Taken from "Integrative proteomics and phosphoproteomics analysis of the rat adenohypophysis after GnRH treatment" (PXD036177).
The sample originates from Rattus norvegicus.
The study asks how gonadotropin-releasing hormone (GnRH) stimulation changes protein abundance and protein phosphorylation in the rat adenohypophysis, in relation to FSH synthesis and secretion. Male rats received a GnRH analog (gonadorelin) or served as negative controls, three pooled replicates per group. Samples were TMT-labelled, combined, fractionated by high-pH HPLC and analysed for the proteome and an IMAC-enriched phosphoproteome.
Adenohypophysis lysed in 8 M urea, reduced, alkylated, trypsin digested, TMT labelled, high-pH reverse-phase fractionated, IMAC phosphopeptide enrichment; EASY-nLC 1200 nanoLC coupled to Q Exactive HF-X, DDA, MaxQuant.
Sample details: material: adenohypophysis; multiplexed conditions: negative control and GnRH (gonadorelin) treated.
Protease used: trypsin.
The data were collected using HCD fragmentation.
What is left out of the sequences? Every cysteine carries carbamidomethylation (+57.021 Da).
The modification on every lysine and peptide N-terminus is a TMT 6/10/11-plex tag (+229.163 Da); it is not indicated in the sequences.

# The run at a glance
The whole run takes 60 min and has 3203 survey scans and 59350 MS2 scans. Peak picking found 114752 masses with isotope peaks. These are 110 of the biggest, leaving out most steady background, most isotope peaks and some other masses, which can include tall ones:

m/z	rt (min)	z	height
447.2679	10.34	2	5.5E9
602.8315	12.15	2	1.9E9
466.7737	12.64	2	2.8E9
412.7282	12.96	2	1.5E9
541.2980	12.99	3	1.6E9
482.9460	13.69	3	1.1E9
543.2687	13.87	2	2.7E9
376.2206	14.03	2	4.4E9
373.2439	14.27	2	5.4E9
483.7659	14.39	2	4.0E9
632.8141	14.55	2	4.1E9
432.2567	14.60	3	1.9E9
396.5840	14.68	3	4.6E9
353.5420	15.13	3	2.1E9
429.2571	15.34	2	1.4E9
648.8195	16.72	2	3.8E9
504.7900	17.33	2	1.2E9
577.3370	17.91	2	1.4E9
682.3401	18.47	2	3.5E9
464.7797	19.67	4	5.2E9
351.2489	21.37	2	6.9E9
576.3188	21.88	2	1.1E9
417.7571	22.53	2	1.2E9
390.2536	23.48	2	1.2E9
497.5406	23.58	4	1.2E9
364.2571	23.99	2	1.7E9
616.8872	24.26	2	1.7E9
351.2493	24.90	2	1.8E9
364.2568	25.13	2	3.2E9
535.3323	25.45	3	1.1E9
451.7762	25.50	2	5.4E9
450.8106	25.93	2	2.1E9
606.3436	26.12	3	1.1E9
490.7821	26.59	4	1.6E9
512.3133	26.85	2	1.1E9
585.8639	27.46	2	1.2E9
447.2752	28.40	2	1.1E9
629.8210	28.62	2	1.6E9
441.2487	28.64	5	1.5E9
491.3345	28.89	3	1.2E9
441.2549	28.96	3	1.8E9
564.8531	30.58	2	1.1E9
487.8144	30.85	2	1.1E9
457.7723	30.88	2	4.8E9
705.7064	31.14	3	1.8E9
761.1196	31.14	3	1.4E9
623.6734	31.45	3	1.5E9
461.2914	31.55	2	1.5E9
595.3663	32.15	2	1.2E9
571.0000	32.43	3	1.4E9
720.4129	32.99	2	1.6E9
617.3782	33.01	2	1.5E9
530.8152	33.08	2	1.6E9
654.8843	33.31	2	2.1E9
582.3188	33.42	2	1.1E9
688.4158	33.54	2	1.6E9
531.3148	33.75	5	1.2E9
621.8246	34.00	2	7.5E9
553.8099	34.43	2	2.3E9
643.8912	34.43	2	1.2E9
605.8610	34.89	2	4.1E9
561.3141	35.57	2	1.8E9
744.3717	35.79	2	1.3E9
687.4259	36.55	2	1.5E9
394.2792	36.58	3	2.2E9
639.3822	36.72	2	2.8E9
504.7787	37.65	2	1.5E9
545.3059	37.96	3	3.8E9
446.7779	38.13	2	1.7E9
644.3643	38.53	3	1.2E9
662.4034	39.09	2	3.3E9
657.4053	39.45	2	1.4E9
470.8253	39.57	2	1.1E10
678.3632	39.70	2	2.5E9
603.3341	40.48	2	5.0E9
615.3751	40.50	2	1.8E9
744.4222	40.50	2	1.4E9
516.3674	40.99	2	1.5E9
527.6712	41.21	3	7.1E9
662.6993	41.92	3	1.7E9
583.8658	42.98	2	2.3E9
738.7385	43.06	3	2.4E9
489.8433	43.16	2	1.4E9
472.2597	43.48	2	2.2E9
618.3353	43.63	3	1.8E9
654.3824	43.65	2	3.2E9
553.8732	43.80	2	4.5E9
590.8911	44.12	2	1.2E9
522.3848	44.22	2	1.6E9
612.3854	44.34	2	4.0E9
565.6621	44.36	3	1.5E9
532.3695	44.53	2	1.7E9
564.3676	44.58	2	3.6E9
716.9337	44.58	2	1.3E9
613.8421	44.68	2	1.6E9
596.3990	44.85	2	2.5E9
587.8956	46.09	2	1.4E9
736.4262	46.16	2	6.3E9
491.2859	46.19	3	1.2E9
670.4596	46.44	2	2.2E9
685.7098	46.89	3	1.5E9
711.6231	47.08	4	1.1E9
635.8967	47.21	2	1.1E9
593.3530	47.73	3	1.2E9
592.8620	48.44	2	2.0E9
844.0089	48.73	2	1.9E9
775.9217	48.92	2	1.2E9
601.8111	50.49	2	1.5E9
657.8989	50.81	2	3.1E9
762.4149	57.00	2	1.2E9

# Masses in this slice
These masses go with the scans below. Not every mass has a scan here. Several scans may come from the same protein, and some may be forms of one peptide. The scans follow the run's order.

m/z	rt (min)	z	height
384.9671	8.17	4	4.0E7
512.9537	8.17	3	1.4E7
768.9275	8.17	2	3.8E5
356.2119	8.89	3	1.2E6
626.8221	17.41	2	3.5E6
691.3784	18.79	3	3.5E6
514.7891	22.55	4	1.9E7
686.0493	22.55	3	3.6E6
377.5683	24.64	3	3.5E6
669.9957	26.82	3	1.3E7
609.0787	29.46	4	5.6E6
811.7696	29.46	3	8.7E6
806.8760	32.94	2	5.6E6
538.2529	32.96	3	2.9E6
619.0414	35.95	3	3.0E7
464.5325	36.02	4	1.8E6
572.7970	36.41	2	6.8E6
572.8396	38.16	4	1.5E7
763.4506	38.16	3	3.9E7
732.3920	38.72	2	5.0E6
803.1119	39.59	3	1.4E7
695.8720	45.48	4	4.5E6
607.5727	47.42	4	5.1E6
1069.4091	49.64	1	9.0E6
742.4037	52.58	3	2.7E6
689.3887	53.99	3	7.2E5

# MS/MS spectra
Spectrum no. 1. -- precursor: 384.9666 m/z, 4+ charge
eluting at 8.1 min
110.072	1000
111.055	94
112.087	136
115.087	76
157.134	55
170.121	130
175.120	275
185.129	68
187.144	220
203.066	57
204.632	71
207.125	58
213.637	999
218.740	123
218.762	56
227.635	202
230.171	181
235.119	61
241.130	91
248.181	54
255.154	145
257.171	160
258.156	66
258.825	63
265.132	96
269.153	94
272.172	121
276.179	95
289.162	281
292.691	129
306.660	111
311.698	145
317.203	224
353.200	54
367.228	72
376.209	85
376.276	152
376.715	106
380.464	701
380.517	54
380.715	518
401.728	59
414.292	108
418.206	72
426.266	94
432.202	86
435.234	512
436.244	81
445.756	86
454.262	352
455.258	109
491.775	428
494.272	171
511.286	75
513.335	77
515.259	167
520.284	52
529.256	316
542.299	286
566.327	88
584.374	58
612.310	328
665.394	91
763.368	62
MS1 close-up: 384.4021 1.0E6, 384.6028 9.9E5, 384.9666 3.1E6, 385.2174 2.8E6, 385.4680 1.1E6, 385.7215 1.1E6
Fragment assignments: 175.120: y1 +R, 289.162: y2 +N, 418.206: y3 +E, 515.259: y4 +P, 612.310: y5 +P, 306.660: y5 2+, 435.234: y7 2+ +TR, 491.775: y8 2+ +I, 542.299: y9 2+ +T, 317.203: b1 +S, 454.262: b2 +H, 227.635: b2 2+, 269.153: b3-H2O 2+, 426.266: a2, 380.464: p-H2O 4+, 380.715: p-NH3 4+, 258.156: internal-TR, 110.072: H immonium, 112.087: R-NH3 immonium, 230.171: whole tag
Shortlist:
1. SHTITRPPENR [99%]
From: Paternally-expressed gene 3 protein (Peg3, A0A8I5Y6D0)
Likely co-fragmented peptide: HAQVHAGGPAPHPCPR (5+), giving 272.172: y2, 432.202: y3, 529.256: y4, 566.327: b3, 665.394: b4, 763.368: y6

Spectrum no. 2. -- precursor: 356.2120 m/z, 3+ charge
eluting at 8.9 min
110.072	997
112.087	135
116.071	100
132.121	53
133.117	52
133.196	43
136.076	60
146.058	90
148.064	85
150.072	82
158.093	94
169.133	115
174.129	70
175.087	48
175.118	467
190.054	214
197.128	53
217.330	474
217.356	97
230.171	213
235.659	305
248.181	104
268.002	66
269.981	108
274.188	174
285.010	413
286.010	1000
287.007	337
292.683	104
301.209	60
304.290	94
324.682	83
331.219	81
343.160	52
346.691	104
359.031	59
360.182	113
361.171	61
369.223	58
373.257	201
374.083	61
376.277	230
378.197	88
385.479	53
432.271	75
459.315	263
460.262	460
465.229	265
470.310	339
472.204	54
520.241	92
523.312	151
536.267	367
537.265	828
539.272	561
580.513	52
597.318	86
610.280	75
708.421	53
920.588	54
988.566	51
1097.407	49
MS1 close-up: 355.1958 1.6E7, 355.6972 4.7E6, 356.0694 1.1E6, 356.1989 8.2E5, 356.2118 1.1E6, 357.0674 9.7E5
Fragment assignments: 175.118: y1 +R, 274.188: y2 +V, 373.257: y3 +V, 470.310: y4 +P, 235.659: y4 2+, 331.219: b1 +T, 460.262: b2 +E, 597.318: b3 +H, 158.093: y1-NH3, 432.271: a2, 110.072: H immonium, 112.087: R-NH3 immonium, 230.171: whole tag
Shortlist:
1. TEHPVVR [99%]
From: Major histocompatibility complex class I-related protein 1 (Mr1, O19477)

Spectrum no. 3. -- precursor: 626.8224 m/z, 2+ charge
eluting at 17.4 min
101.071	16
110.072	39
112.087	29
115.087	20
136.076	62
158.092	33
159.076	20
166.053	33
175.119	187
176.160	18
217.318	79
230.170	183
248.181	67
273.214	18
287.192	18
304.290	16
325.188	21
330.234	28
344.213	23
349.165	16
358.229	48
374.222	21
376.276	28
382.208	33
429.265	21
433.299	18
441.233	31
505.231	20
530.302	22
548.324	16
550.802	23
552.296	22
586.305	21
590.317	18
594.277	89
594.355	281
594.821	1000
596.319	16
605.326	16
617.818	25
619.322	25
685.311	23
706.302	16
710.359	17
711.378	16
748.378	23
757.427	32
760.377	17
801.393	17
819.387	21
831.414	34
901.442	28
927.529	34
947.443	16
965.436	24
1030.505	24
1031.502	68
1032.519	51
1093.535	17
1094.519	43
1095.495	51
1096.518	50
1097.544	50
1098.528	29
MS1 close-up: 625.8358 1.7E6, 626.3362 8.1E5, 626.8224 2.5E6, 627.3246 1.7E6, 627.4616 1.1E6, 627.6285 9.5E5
Fragment assignments: 175.119: y1 +R, 590.317: y5, 358.229: b1 +Q, 429.265: b2 +A, 965.436: b7, 158.092: y1-NH3, 760.377: y7-CH4SO, 831.414: y8-CH4SO, 901.442: b7-CH4SO, 330.234: a1, 594.821: p-CH4SO 2+, 617.818: p-H2O 2+, 101.071: Q immonium, 112.087: R-NH3 immonium, 230.170: whole tag
Shortlist:
1. QAM[+15.9949]SMGNLR [75%]
2. QAMSM[+15.9949]GNLR [15%]
Positional isomers that this scan does not fully resolve.
From: Paternally-expressed gene 3 protein (Peg3, A0A8I5Y6D0)
Likely co-fragmented peptide: CDSNLQMR (2+), giving 505.231: b2, 706.302: b4, 748.378: y6, 819.387: b5, 947.443: b6

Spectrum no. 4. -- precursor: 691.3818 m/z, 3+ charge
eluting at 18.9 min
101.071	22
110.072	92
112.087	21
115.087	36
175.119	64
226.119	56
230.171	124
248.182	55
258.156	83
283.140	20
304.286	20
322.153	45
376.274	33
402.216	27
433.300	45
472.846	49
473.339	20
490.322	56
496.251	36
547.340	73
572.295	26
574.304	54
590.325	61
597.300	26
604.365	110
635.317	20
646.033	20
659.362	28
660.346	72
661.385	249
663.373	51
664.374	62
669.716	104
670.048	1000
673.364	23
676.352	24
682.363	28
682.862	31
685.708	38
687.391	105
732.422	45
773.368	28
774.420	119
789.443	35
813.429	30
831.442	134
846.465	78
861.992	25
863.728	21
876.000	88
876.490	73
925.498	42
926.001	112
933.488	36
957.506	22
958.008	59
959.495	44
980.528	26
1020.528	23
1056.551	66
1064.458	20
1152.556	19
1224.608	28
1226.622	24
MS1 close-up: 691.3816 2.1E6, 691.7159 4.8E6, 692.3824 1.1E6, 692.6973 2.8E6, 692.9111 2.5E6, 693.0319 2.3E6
Fragment assignments: 175.119: y1 +R, 322.153: y2 +M[+15.9949], 472.846: b2 2+ +KK, 876.000: b9 2+, 258.156: y2-CH4SO, 670.048: p-CH4SO 3+, 685.708: p-NH3 3+, 112.087: R-NH3 immonium, 230.171: whole tag
Shortlist:
1. KKPFECGSEM[+15.9949]R [90%]
From: Paternally-expressed gene 3 protein (Peg3, A0A8I5Y6D0)

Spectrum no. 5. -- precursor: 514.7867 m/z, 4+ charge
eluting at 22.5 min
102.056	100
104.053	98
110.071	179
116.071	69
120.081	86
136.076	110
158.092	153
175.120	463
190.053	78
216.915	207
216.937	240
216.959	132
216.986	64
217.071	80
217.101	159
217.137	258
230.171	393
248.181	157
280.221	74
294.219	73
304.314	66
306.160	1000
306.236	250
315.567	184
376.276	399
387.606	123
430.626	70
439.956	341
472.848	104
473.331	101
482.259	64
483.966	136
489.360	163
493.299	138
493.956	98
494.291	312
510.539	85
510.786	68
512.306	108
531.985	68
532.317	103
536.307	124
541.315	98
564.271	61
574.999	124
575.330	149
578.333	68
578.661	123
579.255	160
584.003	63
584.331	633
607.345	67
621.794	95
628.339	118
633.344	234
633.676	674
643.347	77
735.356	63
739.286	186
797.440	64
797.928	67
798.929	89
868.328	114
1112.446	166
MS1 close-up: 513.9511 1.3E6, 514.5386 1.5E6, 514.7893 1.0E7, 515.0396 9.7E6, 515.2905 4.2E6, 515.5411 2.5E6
Fragment assignments: 175.120: y1 +R, 306.160: y2 +M, 579.255: y5 +GSE, 739.286: y6 +C, 868.328: y7 +E, 1112.446: y9 +PF, 735.356: y10 2+ +K, 294.219: b1 2+ +K, 472.848: b2 2+ +K, 315.567: b2 3+, 439.956: b5 3+ +PFE, 493.299: b6 3+ +C, 512.306: b7 3+ +G, 541.315: b8 3+ +S, 584.331: b9 3+ +E, 158.092: y1-NH3, 102.056: E immonium, 104.053: M immonium, 120.081: F immonium, 230.171: whole tag
Shortlist:
1. KKPFECGSEMR [99%]
From: Paternally-expressed gene 3 protein (Peg3, A0A8I5Y6D0)

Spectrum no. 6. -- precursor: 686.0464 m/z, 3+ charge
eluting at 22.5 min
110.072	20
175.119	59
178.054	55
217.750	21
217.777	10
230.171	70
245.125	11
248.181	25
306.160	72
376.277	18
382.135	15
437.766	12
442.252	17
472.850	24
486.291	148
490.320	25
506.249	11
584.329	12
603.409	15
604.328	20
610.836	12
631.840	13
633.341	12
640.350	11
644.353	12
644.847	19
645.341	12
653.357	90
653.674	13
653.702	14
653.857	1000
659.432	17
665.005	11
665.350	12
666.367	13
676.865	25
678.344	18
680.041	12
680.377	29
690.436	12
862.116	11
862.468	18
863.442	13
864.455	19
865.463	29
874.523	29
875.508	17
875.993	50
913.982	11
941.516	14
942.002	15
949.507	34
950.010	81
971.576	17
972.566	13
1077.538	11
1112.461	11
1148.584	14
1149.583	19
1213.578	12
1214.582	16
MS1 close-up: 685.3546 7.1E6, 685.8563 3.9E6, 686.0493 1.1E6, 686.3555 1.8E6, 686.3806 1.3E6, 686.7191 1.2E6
Same neutral mass as scan 5, at another charge and at about the same time. Shared peaks include that scan's b2 2+, y1, y2 and y9.
Fragment assignments: 175.119: y1 +R, 306.160: y2 +M, 1112.461: y9, 472.850: b2 2+ +KK, 659.432: b5 2+ +PFE, 875.993: b9 2+, 941.516: b10 2+ +M, 680.041: p-H2O 3+, 680.377: p-NH3 3+, 230.171: whole tag
Shortlist:
1. KKPFECGSEMR [90%]
From: Paternally-expressed gene 3 protein (Peg3, A0A8I5Y6D0)

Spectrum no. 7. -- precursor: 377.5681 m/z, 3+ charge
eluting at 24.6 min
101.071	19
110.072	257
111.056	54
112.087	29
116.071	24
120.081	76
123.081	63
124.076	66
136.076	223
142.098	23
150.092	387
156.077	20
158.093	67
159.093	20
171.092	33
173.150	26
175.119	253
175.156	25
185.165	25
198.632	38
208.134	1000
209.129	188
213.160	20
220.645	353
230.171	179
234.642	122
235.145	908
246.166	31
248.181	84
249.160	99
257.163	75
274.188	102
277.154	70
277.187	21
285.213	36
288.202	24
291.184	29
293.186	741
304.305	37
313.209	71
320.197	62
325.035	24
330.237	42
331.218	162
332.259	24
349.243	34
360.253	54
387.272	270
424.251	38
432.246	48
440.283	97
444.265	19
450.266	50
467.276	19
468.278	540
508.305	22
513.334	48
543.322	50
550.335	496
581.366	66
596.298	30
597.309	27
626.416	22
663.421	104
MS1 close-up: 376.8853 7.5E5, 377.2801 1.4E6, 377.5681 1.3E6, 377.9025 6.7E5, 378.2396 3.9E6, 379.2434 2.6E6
Fragment assignments: 175.119: y1 +R, 274.188: y2 +V, 387.272: y3 +I, 550.335: y4 +Y, 663.421: y5 +L, 331.218: b1 +T, 468.278: b2 +H, 234.642: b2 2+, 581.366: b3 +L, 291.184: b3 2+, 158.093: y1-NH3, 257.163: y2-NH3, 450.266: b2-H2O, 440.283: a2, 110.072: H immonium, 112.087: R-NH3 immonium, 136.076: Y immonium, 230.171: whole tag
Shortlist:
1. THLYIVR [99%]
From: Schlafen family member 5 (Slfn5, A0A096MK60)

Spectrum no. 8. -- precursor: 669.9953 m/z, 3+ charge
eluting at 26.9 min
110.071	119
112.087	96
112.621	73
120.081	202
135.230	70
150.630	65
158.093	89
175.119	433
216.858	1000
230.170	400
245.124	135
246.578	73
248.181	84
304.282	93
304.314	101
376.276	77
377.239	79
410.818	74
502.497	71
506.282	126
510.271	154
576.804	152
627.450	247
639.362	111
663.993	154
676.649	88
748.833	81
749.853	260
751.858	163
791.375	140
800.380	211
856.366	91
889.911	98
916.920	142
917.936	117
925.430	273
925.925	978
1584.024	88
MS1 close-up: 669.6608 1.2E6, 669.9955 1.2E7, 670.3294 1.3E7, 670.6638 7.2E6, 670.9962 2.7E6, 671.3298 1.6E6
Fragment assignments: 175.119: y1 +R, 510.271: y4 +TFS, 856.366: y7 +CGE, 751.858: y10 2+ +CKE, 377.239: b1 +F, 506.282: b2 +E, 576.804: b5 2+ +CKE, 749.853: b8 2+ +CGE, 800.380: b9 2+ +T, 158.093: y1-NH3, 245.124: y2-NH3, 791.375: b9-H2O 2+, 663.993: p-H2O 3+, 112.087: R-NH3 immonium, 120.081: F immonium, 230.170: whole tag
Shortlist:
1. FECKECGETFSR [99%]
From: Paternally-expressed gene 3 protein (Peg3, A0A8I5Y6D0)

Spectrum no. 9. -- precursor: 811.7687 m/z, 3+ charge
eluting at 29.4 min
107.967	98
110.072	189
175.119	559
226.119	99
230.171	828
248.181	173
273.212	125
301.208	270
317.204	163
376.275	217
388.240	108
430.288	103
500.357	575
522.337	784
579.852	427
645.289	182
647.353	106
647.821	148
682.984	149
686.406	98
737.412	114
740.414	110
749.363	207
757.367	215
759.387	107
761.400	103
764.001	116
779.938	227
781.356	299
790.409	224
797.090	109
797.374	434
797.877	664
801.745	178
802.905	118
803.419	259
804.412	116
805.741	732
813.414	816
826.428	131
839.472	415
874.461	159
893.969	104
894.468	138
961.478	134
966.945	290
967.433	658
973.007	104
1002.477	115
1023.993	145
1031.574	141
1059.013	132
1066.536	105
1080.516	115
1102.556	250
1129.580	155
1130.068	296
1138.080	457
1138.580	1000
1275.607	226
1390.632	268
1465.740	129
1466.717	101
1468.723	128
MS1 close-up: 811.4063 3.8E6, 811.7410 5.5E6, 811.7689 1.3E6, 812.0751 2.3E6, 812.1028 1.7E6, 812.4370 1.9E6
Fragment assignments: 376.275: y1 +K, 686.406: y3 +YF, 522.337: y4 2+ +K, 579.852: y5 2+ +D, 893.969: y12 2+, 973.007: y14 2+ +SA, 301.208: b1 +A, 388.240: b2 +S, 647.353: b5 +TSA, 761.400: b7 +GG, 961.478: b9 +AE, 1275.607: b12 +QAD, 1390.632: b13 +D, 273.212: a1, 230.171: whole tag, 894.468: y12 2+ isotope
Shortlist:
1. ASTSAGGAEQADDKYFK [99%]
From: Paternally-expressed gene 3 protein (Peg3, A0A8I5Y6D0)

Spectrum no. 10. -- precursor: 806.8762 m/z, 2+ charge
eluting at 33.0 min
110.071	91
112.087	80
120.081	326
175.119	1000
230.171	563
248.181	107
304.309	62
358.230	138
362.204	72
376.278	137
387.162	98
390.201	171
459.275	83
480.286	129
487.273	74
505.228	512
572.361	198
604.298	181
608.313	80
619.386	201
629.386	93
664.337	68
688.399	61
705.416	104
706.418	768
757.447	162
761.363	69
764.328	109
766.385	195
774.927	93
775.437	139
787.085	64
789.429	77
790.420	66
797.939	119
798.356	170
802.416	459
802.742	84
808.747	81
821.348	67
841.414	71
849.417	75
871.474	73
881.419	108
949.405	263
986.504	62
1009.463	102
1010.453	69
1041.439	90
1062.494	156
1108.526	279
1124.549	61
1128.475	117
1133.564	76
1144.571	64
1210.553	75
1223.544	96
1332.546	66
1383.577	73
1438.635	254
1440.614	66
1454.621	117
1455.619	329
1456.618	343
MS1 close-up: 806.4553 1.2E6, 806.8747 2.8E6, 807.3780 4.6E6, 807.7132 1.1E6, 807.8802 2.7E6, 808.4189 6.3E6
Fragment assignments: 175.119: y1 +R, 664.337: y5, 849.417: y7 +GQ, 1009.463: y8 +C, 1108.526: y9 +V, 1223.544: y10 +D, 390.201: b1 +C, 505.228: b2 +D, 604.298: b3 +V, 764.328: b4 +C, 821.348: b5 +G, 949.405: b6 +Q, 1062.494: b7 +L, 1438.635: b10 +FND, 387.162: y3-NH3, 362.204: a1, 798.356: p-NH3 2+, 112.087: R-NH3 immonium, 120.081: F immonium, 230.171: whole tag
Shortlist:
1. CDVCGQLFNDR [99%]
From: Paternally-expressed gene 3 protein (Peg3, A0A8I5Y6D0)

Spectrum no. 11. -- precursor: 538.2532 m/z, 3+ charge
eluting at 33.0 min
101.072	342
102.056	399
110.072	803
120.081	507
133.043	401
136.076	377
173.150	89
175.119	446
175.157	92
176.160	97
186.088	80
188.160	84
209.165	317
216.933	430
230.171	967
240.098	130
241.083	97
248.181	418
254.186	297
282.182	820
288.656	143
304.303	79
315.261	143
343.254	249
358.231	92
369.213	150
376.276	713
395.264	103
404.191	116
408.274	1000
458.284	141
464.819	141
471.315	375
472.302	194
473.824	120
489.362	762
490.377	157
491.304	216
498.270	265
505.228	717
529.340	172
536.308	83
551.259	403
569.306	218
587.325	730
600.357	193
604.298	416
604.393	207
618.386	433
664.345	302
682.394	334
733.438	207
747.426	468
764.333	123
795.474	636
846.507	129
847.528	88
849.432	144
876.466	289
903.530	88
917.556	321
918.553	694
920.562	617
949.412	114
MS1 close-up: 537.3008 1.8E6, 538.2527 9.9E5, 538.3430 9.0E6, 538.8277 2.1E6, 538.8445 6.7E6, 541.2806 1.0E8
Same neutral mass as scan 10, in a different charge state and at about the same time. Recurring here: scan 10's b2, b3, b4, b6, y1, y5 and y7.
Fragment assignments: 175.119: y1 +R, 404.191: y3 +ND, 551.259: y4 +F, 664.345: y5 +L, 849.432: y7 +GQ, 505.228: b2 +CD, 604.298: b3 +V, 764.333: b4 +C, 949.412: b6 +GQ, 101.072: Q immonium, 120.081: F immonium, 133.043: C(cam) immonium, 230.171: whole tag
Shortlist:
1. CDVCGQLFNDR [99%]
From: Paternally-expressed gene 3 protein (Peg3, A0A8I5Y6D0)

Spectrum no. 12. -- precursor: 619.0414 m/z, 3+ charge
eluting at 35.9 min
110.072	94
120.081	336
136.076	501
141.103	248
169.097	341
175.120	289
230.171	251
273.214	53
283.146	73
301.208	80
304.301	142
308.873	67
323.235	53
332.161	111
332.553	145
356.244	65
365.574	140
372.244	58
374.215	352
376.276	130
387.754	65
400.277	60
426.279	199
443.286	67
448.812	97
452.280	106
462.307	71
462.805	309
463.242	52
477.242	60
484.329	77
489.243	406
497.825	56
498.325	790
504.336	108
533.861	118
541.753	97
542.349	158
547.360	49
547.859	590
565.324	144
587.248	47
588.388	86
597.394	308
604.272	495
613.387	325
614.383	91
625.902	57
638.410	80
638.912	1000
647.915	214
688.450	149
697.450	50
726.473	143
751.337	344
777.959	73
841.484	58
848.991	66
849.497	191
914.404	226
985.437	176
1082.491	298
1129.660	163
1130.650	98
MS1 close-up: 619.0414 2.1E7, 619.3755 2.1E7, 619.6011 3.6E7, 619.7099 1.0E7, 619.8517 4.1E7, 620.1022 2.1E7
Fragment assignments: 175.120: y1 +R, 323.235: y3 2+ +LK, 387.754: y4 2+ +E, 452.280: y5 2+ +E, 1129.660: y7 +PE, 565.324: y7 2+, 777.959: y12 2+, 301.208: b1 +A, 372.244: b2 +A, 443.286: b3 +A, 542.349: b4 +V, 613.387: b5 +A, 726.473: b6 +L, 273.214: a1, 230.171: whole tag
Shortlist:
1. AAAVALPEEELKR [90%]
From: Rab3 GTPase-activating protein catalytic subunit (Rab3gap1, A0A0G2JXA1)

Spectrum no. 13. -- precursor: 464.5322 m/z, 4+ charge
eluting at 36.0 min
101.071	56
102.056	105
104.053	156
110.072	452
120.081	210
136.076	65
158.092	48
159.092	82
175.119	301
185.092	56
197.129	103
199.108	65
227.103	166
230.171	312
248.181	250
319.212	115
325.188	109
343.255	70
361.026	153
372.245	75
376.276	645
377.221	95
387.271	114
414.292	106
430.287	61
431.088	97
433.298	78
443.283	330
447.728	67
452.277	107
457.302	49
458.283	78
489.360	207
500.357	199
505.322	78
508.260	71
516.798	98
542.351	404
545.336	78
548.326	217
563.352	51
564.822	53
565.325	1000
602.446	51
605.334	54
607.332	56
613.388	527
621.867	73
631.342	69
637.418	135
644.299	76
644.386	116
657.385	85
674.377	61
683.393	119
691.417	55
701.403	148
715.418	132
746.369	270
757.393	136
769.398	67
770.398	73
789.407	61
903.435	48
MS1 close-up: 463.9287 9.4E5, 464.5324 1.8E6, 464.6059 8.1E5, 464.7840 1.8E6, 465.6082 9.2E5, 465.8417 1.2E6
The same neutral mass as scan 12, in a different charge state and at about the same time. Recurring here: scan 12's b2, b3, b4, b5, y1, y5 2+ and y7 2+.
Fragment assignments: 175.119: y1 +R, 452.277: y5 2+, 516.798: y6 2+ +E, 565.325: y7 2+ +P, 377.221: y7 3+, 621.867: y8 2+ +L, 657.385: y9 2+ +A, 372.245: b2 +AA, 443.283: b3 +A, 542.351: b4 +V, 613.388: b5 +A, 158.092: y1-NH3, 102.056: E immonium, 230.171: whole tag
Shortlist:
1. AAAVALPEEELKR [99%]
From: Rab3 GTPase-activating protein catalytic subunit (Rab3gap1, A0A0G2JXA1)

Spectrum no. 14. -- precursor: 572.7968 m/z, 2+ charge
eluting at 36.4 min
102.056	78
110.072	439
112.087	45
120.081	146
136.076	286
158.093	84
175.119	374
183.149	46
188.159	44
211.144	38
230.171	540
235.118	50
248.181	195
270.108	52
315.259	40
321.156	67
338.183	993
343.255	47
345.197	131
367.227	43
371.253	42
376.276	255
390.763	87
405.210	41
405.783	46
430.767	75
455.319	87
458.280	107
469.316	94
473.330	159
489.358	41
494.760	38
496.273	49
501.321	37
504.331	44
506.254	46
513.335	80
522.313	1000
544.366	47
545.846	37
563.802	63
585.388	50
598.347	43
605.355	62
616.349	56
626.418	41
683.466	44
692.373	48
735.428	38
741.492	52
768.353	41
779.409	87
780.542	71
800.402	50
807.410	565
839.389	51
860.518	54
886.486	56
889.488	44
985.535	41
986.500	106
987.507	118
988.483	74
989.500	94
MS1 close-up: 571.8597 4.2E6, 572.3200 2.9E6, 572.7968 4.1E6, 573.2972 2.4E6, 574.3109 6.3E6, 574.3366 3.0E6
Fragment assignments: 175.119: y1 +R, 338.183: y2 +Y, 800.402: y6, 345.197: b1 +D, 458.280: b2 +L, 605.355: b3 +F, 692.373: b4 +S, 807.410: b5 +D, 158.093: y1-NH3, 321.156: y2-NH3, 112.087: R-NH3 immonium, 120.081: F immonium, 136.076: Y immonium, 230.171: whole tag
Shortlist:
1. DLFSDYR [75%]
From: Schlafen family member 5 (Slfn5, A0A096MK60), if the peptide is right

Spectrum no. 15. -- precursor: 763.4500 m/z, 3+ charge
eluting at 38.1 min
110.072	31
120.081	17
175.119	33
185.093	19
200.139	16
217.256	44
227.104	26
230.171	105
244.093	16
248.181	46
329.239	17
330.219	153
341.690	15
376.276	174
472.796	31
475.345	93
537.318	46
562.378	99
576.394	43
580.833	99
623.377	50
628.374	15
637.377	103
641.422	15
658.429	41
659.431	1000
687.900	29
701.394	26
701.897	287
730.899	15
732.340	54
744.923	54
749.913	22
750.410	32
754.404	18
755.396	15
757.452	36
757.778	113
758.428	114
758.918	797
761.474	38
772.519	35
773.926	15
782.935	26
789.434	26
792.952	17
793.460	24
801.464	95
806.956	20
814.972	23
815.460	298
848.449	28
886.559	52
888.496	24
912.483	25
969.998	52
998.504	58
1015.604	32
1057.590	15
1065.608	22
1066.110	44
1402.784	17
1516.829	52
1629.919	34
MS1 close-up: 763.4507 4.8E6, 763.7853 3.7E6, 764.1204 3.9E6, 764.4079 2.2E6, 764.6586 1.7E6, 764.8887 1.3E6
Fragment assignments: 376.276: y1 +K, 475.345: y2 +V, 562.378: y3 +S, 659.431: y4 +P, 330.219: y4 2+, 772.519: y5 +I, 886.559: y6 +N, 1015.604: y7 +E, 329.239: b1 +V, 472.796: b4 2+ +KEE, 537.318: b5 2+ +E, 580.833: b6 2+ +S, 637.377: b7 2+ +L, 1402.784: b8 +E, 701.897: b8 2+, 1516.829: b9 +N, 758.918: b9 2+, 1629.919: b10 +I, 815.460: b10 2+, 641.422: y4-H2O, 628.374: b7-H2O 2+, 749.913: b9-H2O 2+, 750.410: b9-NH3 2+, 757.452: p-H2O 3+, 757.778: p-NH3 3+, 185.093: internal-PS, 244.093: internal-EN, 230.171: whole tag
Shortlist:
1. VKEEESLENIPSVK [99%]
From: Rab3 GTPase-activating protein catalytic subunit (Rab3gap1, A0A0G2JXA1)

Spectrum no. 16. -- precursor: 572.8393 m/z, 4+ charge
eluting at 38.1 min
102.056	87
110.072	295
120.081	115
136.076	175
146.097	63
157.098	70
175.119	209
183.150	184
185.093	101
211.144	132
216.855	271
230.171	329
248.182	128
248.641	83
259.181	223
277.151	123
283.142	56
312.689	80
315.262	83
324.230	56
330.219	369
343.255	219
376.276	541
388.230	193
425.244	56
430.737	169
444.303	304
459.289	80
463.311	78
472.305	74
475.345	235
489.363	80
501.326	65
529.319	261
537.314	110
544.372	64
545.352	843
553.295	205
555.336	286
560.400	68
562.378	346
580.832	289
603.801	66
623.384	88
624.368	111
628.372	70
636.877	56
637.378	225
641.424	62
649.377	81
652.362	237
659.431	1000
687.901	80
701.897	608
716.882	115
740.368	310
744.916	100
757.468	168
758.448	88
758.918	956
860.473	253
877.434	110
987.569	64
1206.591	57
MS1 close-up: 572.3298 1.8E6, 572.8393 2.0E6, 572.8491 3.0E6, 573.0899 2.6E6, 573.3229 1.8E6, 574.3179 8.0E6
Same neutral mass as scan 15, in a different charge state and at about the same time. The peaks in common include scan 15's b7 2+, b8 2+, b9 2+, y1, y2, y3, y4 and y4 2+.
Fragment assignments: 376.276: y1 +K, 475.345: y2 +V, 562.378: y3 +S, 659.431: y4 +P, 330.219: y4 2+, 537.314: b5 2+, 580.832: b6 2+ +S, 637.378: b7 2+ +L, 701.897: b8 2+ +E, 758.918: b9 2+ +N, 544.372: y3-H2O, 545.352: y3-NH3, 641.424: y4-H2O, 628.372: b7-H2O 2+, 157.098: internal-PS-CO, 183.150: internal-IP-CO, 185.093: internal-PS, 211.144: internal-IP, 102.056: E immonium, 230.171: whole tag
Shortlist:
1. VKEEESLENIPSVK [99%]
From: Rab3 GTPase-activating protein catalytic subunit (Rab3gap1, A0A0G2JXA1)

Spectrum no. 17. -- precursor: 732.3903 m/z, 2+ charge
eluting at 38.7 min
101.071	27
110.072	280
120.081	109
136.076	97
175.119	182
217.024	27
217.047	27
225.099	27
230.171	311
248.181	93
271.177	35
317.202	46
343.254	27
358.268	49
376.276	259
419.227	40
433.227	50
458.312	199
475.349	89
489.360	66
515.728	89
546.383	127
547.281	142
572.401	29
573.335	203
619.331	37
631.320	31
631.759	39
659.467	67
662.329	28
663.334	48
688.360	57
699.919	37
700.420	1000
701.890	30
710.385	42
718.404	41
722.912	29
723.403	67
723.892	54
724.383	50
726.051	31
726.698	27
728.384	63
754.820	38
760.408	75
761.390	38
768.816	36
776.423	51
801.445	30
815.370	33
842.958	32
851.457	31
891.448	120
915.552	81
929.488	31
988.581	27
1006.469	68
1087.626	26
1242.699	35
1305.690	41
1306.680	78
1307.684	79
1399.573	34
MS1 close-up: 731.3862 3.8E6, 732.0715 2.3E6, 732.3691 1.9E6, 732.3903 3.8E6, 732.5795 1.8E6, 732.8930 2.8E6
Fragment assignments: 175.119: y1 +R, 458.312: y4 +GLL, 573.335: y5 +D, 688.360: y6 +N[+0.9840], 801.445: y7 +I, 317.202: b1 +S, 663.334: b4 +MTN, 776.423: b5 +I, 891.448: b6 +N[+0.9840], 1006.469: b7 +D, 271.177: y2-NH3, 230.171: whole tag
Shortlist:
1. SMTNIN[+0.9840]DGLLR [99%]
From: Inter-alpha-trypsin inhibitor heavy chain H3 (Itih3, Q63416)

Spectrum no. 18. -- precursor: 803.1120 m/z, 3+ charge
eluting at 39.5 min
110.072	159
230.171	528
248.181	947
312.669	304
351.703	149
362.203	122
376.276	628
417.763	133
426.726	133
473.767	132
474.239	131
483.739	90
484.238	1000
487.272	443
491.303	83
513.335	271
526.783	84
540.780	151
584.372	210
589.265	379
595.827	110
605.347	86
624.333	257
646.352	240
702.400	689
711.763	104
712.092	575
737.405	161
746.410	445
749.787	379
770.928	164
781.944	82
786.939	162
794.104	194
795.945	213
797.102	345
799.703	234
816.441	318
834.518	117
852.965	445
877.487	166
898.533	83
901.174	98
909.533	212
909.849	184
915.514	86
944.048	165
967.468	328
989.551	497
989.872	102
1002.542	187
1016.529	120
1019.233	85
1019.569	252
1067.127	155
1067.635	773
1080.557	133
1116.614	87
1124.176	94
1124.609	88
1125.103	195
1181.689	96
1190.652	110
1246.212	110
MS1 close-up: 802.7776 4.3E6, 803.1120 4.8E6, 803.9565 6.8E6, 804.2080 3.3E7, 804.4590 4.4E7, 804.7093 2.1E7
Fragment assignments: 376.276: y1 +K, 491.303: y2 +D, 605.347: y3 +N, 702.400: y4 +P, 351.703: y4 2+, 816.441: y5 +N, 915.514: y6 +V, 1002.542: y7 +S, 909.533: y12 2+, 474.239: b2 +ED, 589.265: b3 +D, 473.767: b4 2+ +K, 1190.652: b6 +PF, 595.827: b6 2+, 646.352: b7 2+ +T, 746.410: b9 2+ +IS, 795.945: b10 2+ +V, 852.965: b11 2+ +N, 737.405: b9-H2O 2+, 786.939: b10-H2O 2+, 797.102: p-NH3 3+, 230.171: whole tag
Shortlist:
1. EDDKPFTISVNPNDK isolated at M+1 [99%]
From: Paternally-expressed gene 3 protein (Peg3, A0A8I5Y6D0)

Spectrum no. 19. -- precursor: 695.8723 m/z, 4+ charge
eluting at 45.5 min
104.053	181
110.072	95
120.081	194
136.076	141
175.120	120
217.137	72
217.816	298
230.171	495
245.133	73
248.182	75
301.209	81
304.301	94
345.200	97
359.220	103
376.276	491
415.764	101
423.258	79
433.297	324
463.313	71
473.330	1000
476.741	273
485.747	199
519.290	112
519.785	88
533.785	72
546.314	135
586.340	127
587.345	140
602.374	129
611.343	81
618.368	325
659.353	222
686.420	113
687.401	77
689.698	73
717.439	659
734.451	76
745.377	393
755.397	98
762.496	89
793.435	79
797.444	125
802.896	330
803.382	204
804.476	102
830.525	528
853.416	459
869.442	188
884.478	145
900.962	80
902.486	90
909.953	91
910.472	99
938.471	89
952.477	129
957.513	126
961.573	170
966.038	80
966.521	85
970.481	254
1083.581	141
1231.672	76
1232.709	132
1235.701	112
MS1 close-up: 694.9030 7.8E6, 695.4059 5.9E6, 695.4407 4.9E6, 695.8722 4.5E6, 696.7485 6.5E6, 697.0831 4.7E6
Fragment assignments: 376.276: y1 +K, 602.374: y3 +PE, 423.258: y5 2+ +SR, 659.353: y10 2+, 745.377: y12 2+ +GD, 802.896: y13 2+ +D, 853.416: y14 2+ +T, 909.953: y15 2+ +L, 618.368: b4, 830.525: b6 +LV, 961.573: b7 +M, 957.513: y6-NH3, 900.962: y15-H2O 2+, 104.053: M immonium, 230.171: whole tag
Shortlist:
1. STSILVMLTDGDANTGESRPEK isolated at M+1 [75%]
2. STSIVLMLTDGDANTGESRPEK isolated at M+1 [15%]
Two adjacent residues could be the other way round.
From: Inter-alpha-trypsin inhibitor heavy chain H3 (Itih3, Q63416), if the peptide is right

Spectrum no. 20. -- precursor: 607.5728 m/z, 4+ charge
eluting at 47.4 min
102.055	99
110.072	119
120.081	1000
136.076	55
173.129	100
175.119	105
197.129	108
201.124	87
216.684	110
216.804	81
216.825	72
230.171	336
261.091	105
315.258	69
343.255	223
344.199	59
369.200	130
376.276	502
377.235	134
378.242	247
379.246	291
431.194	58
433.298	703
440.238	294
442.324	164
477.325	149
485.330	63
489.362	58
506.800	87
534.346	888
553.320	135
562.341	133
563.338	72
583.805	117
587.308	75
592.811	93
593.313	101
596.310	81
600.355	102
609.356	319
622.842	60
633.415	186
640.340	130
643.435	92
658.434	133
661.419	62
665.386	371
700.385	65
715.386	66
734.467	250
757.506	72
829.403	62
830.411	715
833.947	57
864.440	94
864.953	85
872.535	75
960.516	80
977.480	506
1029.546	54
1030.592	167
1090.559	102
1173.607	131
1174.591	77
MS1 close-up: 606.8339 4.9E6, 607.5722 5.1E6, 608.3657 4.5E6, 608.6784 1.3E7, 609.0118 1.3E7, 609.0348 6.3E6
Fragment assignments: 175.119: y1 +R, 369.200: y3 +GH, 440.238: y4 +A, 553.320: y5 +L, 700.385: y6 +F, 960.516: b7, 592.811: b9 2+ +HS, 864.440: b14 2+, 830.411: b6-NH3, 583.805: b9-H2O 2+, 640.340: b10-H2O 2+, 431.194: internal-PFGE, 102.055: E immonium, 110.072: H immonium, 120.081: F immonium, 230.171: whole tag, 593.313: b9 2+ isotope
Shortlist:
1. SNETSVIHSLPFGEFLAGHR [90%]
From: Paternally-expressed gene 3 protein (Peg3, A0A8I5Y6D0)

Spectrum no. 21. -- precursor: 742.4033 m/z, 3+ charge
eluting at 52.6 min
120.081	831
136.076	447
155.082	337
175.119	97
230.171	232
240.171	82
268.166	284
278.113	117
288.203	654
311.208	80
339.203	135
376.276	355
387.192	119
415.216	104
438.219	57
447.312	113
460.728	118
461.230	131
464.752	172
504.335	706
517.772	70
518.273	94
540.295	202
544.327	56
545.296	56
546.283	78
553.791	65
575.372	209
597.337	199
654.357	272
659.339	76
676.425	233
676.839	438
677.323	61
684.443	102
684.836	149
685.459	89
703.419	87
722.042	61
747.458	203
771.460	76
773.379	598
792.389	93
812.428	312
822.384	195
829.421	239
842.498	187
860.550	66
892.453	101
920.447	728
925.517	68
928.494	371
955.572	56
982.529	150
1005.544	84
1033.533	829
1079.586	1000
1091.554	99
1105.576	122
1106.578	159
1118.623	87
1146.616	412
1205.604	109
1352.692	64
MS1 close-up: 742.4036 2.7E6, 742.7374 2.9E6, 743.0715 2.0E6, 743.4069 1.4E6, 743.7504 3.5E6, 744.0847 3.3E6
Fragment assignments: 175.119: y1 +R, 288.203: y2 +L, 597.337: y5 +PPD, 654.357: y6 +G, 812.428: y8 +AS, 925.517: y9 +L, 982.529: y10 +G, 1079.586: y11 +P, 540.295: y11 2+, 545.296: b2 +WE, 659.339: b3 +N, 773.379: b4 +N, 920.447: b5 +F, 1033.533: b6 +L, 1146.616: b7 +I, 892.453: a5, 1005.544: a6, 1118.623: a7, 155.082: internal-PG, 268.166: internal-IPG, 339.203: internal-PGLA, 120.081: F immonium, 230.171: whole tag
Shortlist:
1. WENNFLIPGLASGPPDLR [99%]
From: Rab3 GTPase-activating protein catalytic subunit (Rab3gap1, A0A0G2JXA1)

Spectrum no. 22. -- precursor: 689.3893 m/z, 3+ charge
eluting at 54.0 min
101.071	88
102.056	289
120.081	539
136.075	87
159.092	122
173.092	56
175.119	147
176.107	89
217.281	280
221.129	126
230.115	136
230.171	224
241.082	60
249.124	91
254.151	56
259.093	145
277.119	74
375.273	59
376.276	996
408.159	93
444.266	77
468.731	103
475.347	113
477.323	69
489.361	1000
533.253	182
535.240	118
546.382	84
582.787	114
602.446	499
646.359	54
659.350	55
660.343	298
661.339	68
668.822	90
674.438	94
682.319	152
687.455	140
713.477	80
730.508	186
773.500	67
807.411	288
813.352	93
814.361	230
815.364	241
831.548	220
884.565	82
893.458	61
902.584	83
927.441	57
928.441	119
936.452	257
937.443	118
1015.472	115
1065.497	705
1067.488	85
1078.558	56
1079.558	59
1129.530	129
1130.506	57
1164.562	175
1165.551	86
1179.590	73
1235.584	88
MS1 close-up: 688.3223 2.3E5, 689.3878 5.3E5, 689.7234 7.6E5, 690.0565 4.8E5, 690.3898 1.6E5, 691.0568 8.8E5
Fragment assignments: 376.276: y1 +K, 489.361: y2 +L, 602.446: y3 +L, 730.508: y4 +Q, 831.548: y5 +T, 902.584: y6 +A, 444.266: b2 +VD, 660.343: b4 +SE, 807.411: b5 +F, 936.452: b6 +E, 1065.497: b7 +E, 1164.562: b8 +V, 713.477: y4-NH3, 173.092: internal-AT, 230.115: internal-TQ, 241.082: internal-EE-H2O, 249.124: internal-EF-CO, 259.093: internal-EE, 277.119: internal-EF, 101.071: Q immonium, 102.056: E immonium, 120.081: F immonium, 230.171: whole tag
Shortlist:
1. VDSEFEEVATQLLK [99%]
From: BICRA like chromatin remodeling complex associated protein (Bicral, A0ABK0L4W7)

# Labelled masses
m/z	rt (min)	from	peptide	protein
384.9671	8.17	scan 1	SHTITRPPENR	Peg3
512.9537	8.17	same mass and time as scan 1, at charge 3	SHTITRPPENR	Peg3
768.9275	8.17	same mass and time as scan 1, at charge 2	SHTITRPPENR	Peg3
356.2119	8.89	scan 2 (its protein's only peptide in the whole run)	TEHPVVR	Mr1 (rests on one peptide)
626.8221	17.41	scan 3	QAM[+15.9949]SMGNLR (site uncertain)	Peg3
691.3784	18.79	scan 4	KKPFECGSEM[+15.9949]R	Peg3
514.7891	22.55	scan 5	KKPFECGSEMR	Peg3
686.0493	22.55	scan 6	KKPFECGSEMR	Peg3
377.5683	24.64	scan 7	THLYIVR	Slfn5
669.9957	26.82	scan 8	FECKECGETFSR	Peg3
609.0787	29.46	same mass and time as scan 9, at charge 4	ASTSAGGAEQADDKYFK	Peg3
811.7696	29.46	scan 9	ASTSAGGAEQADDKYFK	Peg3
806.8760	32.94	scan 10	CDVCGQLFNDR	Peg3
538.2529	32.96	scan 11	CDVCGQLFNDR	Peg3
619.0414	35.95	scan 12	AAAVALPEEELKR	Rab3gap1
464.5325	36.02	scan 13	AAAVALPEEELKR	Rab3gap1
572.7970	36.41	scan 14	DLFSDYR (uncertain)	Slfn5, if the peptide is right
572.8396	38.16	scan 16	VKEEESLENIPSVK	Rab3gap1
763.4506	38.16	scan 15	VKEEESLENIPSVK	Rab3gap1
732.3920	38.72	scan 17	SMTNIN[+0.9840]DGLLR	Itih3
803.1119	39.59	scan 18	EDDKPFTISVNPNDK isolated at M+1	Peg3
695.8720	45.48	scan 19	STSILVMLTDGDANTGESRPEK isolated at M+1 (uncertain)	Itih3, if the peptide is right
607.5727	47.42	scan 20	SNETSVIHSLPFGEFLAGHR	Peg3
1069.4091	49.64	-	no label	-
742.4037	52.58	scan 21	WENNFLIPGLASGPPDLR	Rab3gap1
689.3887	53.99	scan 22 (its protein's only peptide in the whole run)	VDSEFEEVATQLLK	Bicral (rests on one peptide)

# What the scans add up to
- Scans 1, 3, 4, 5, 6, 8, 9, 10, 11, 18 and 20: 8 peptides of Paternally-expressed gene 3 protein (Peg3, A0A8I5Y6D0). These scans cover residues 370-389, 459-470, 705-730, 910-929 and 1621-1648 of its 1660 residues.
- Scans 12, 13, 15, 16 and 21: 3 peptides of Rab3 GTPase-activating protein catalytic subunit (Rab3gap1, A0A0G2JXA1). These scans cover residues 479-496, 780-793 and 892-904 of its 969 residues.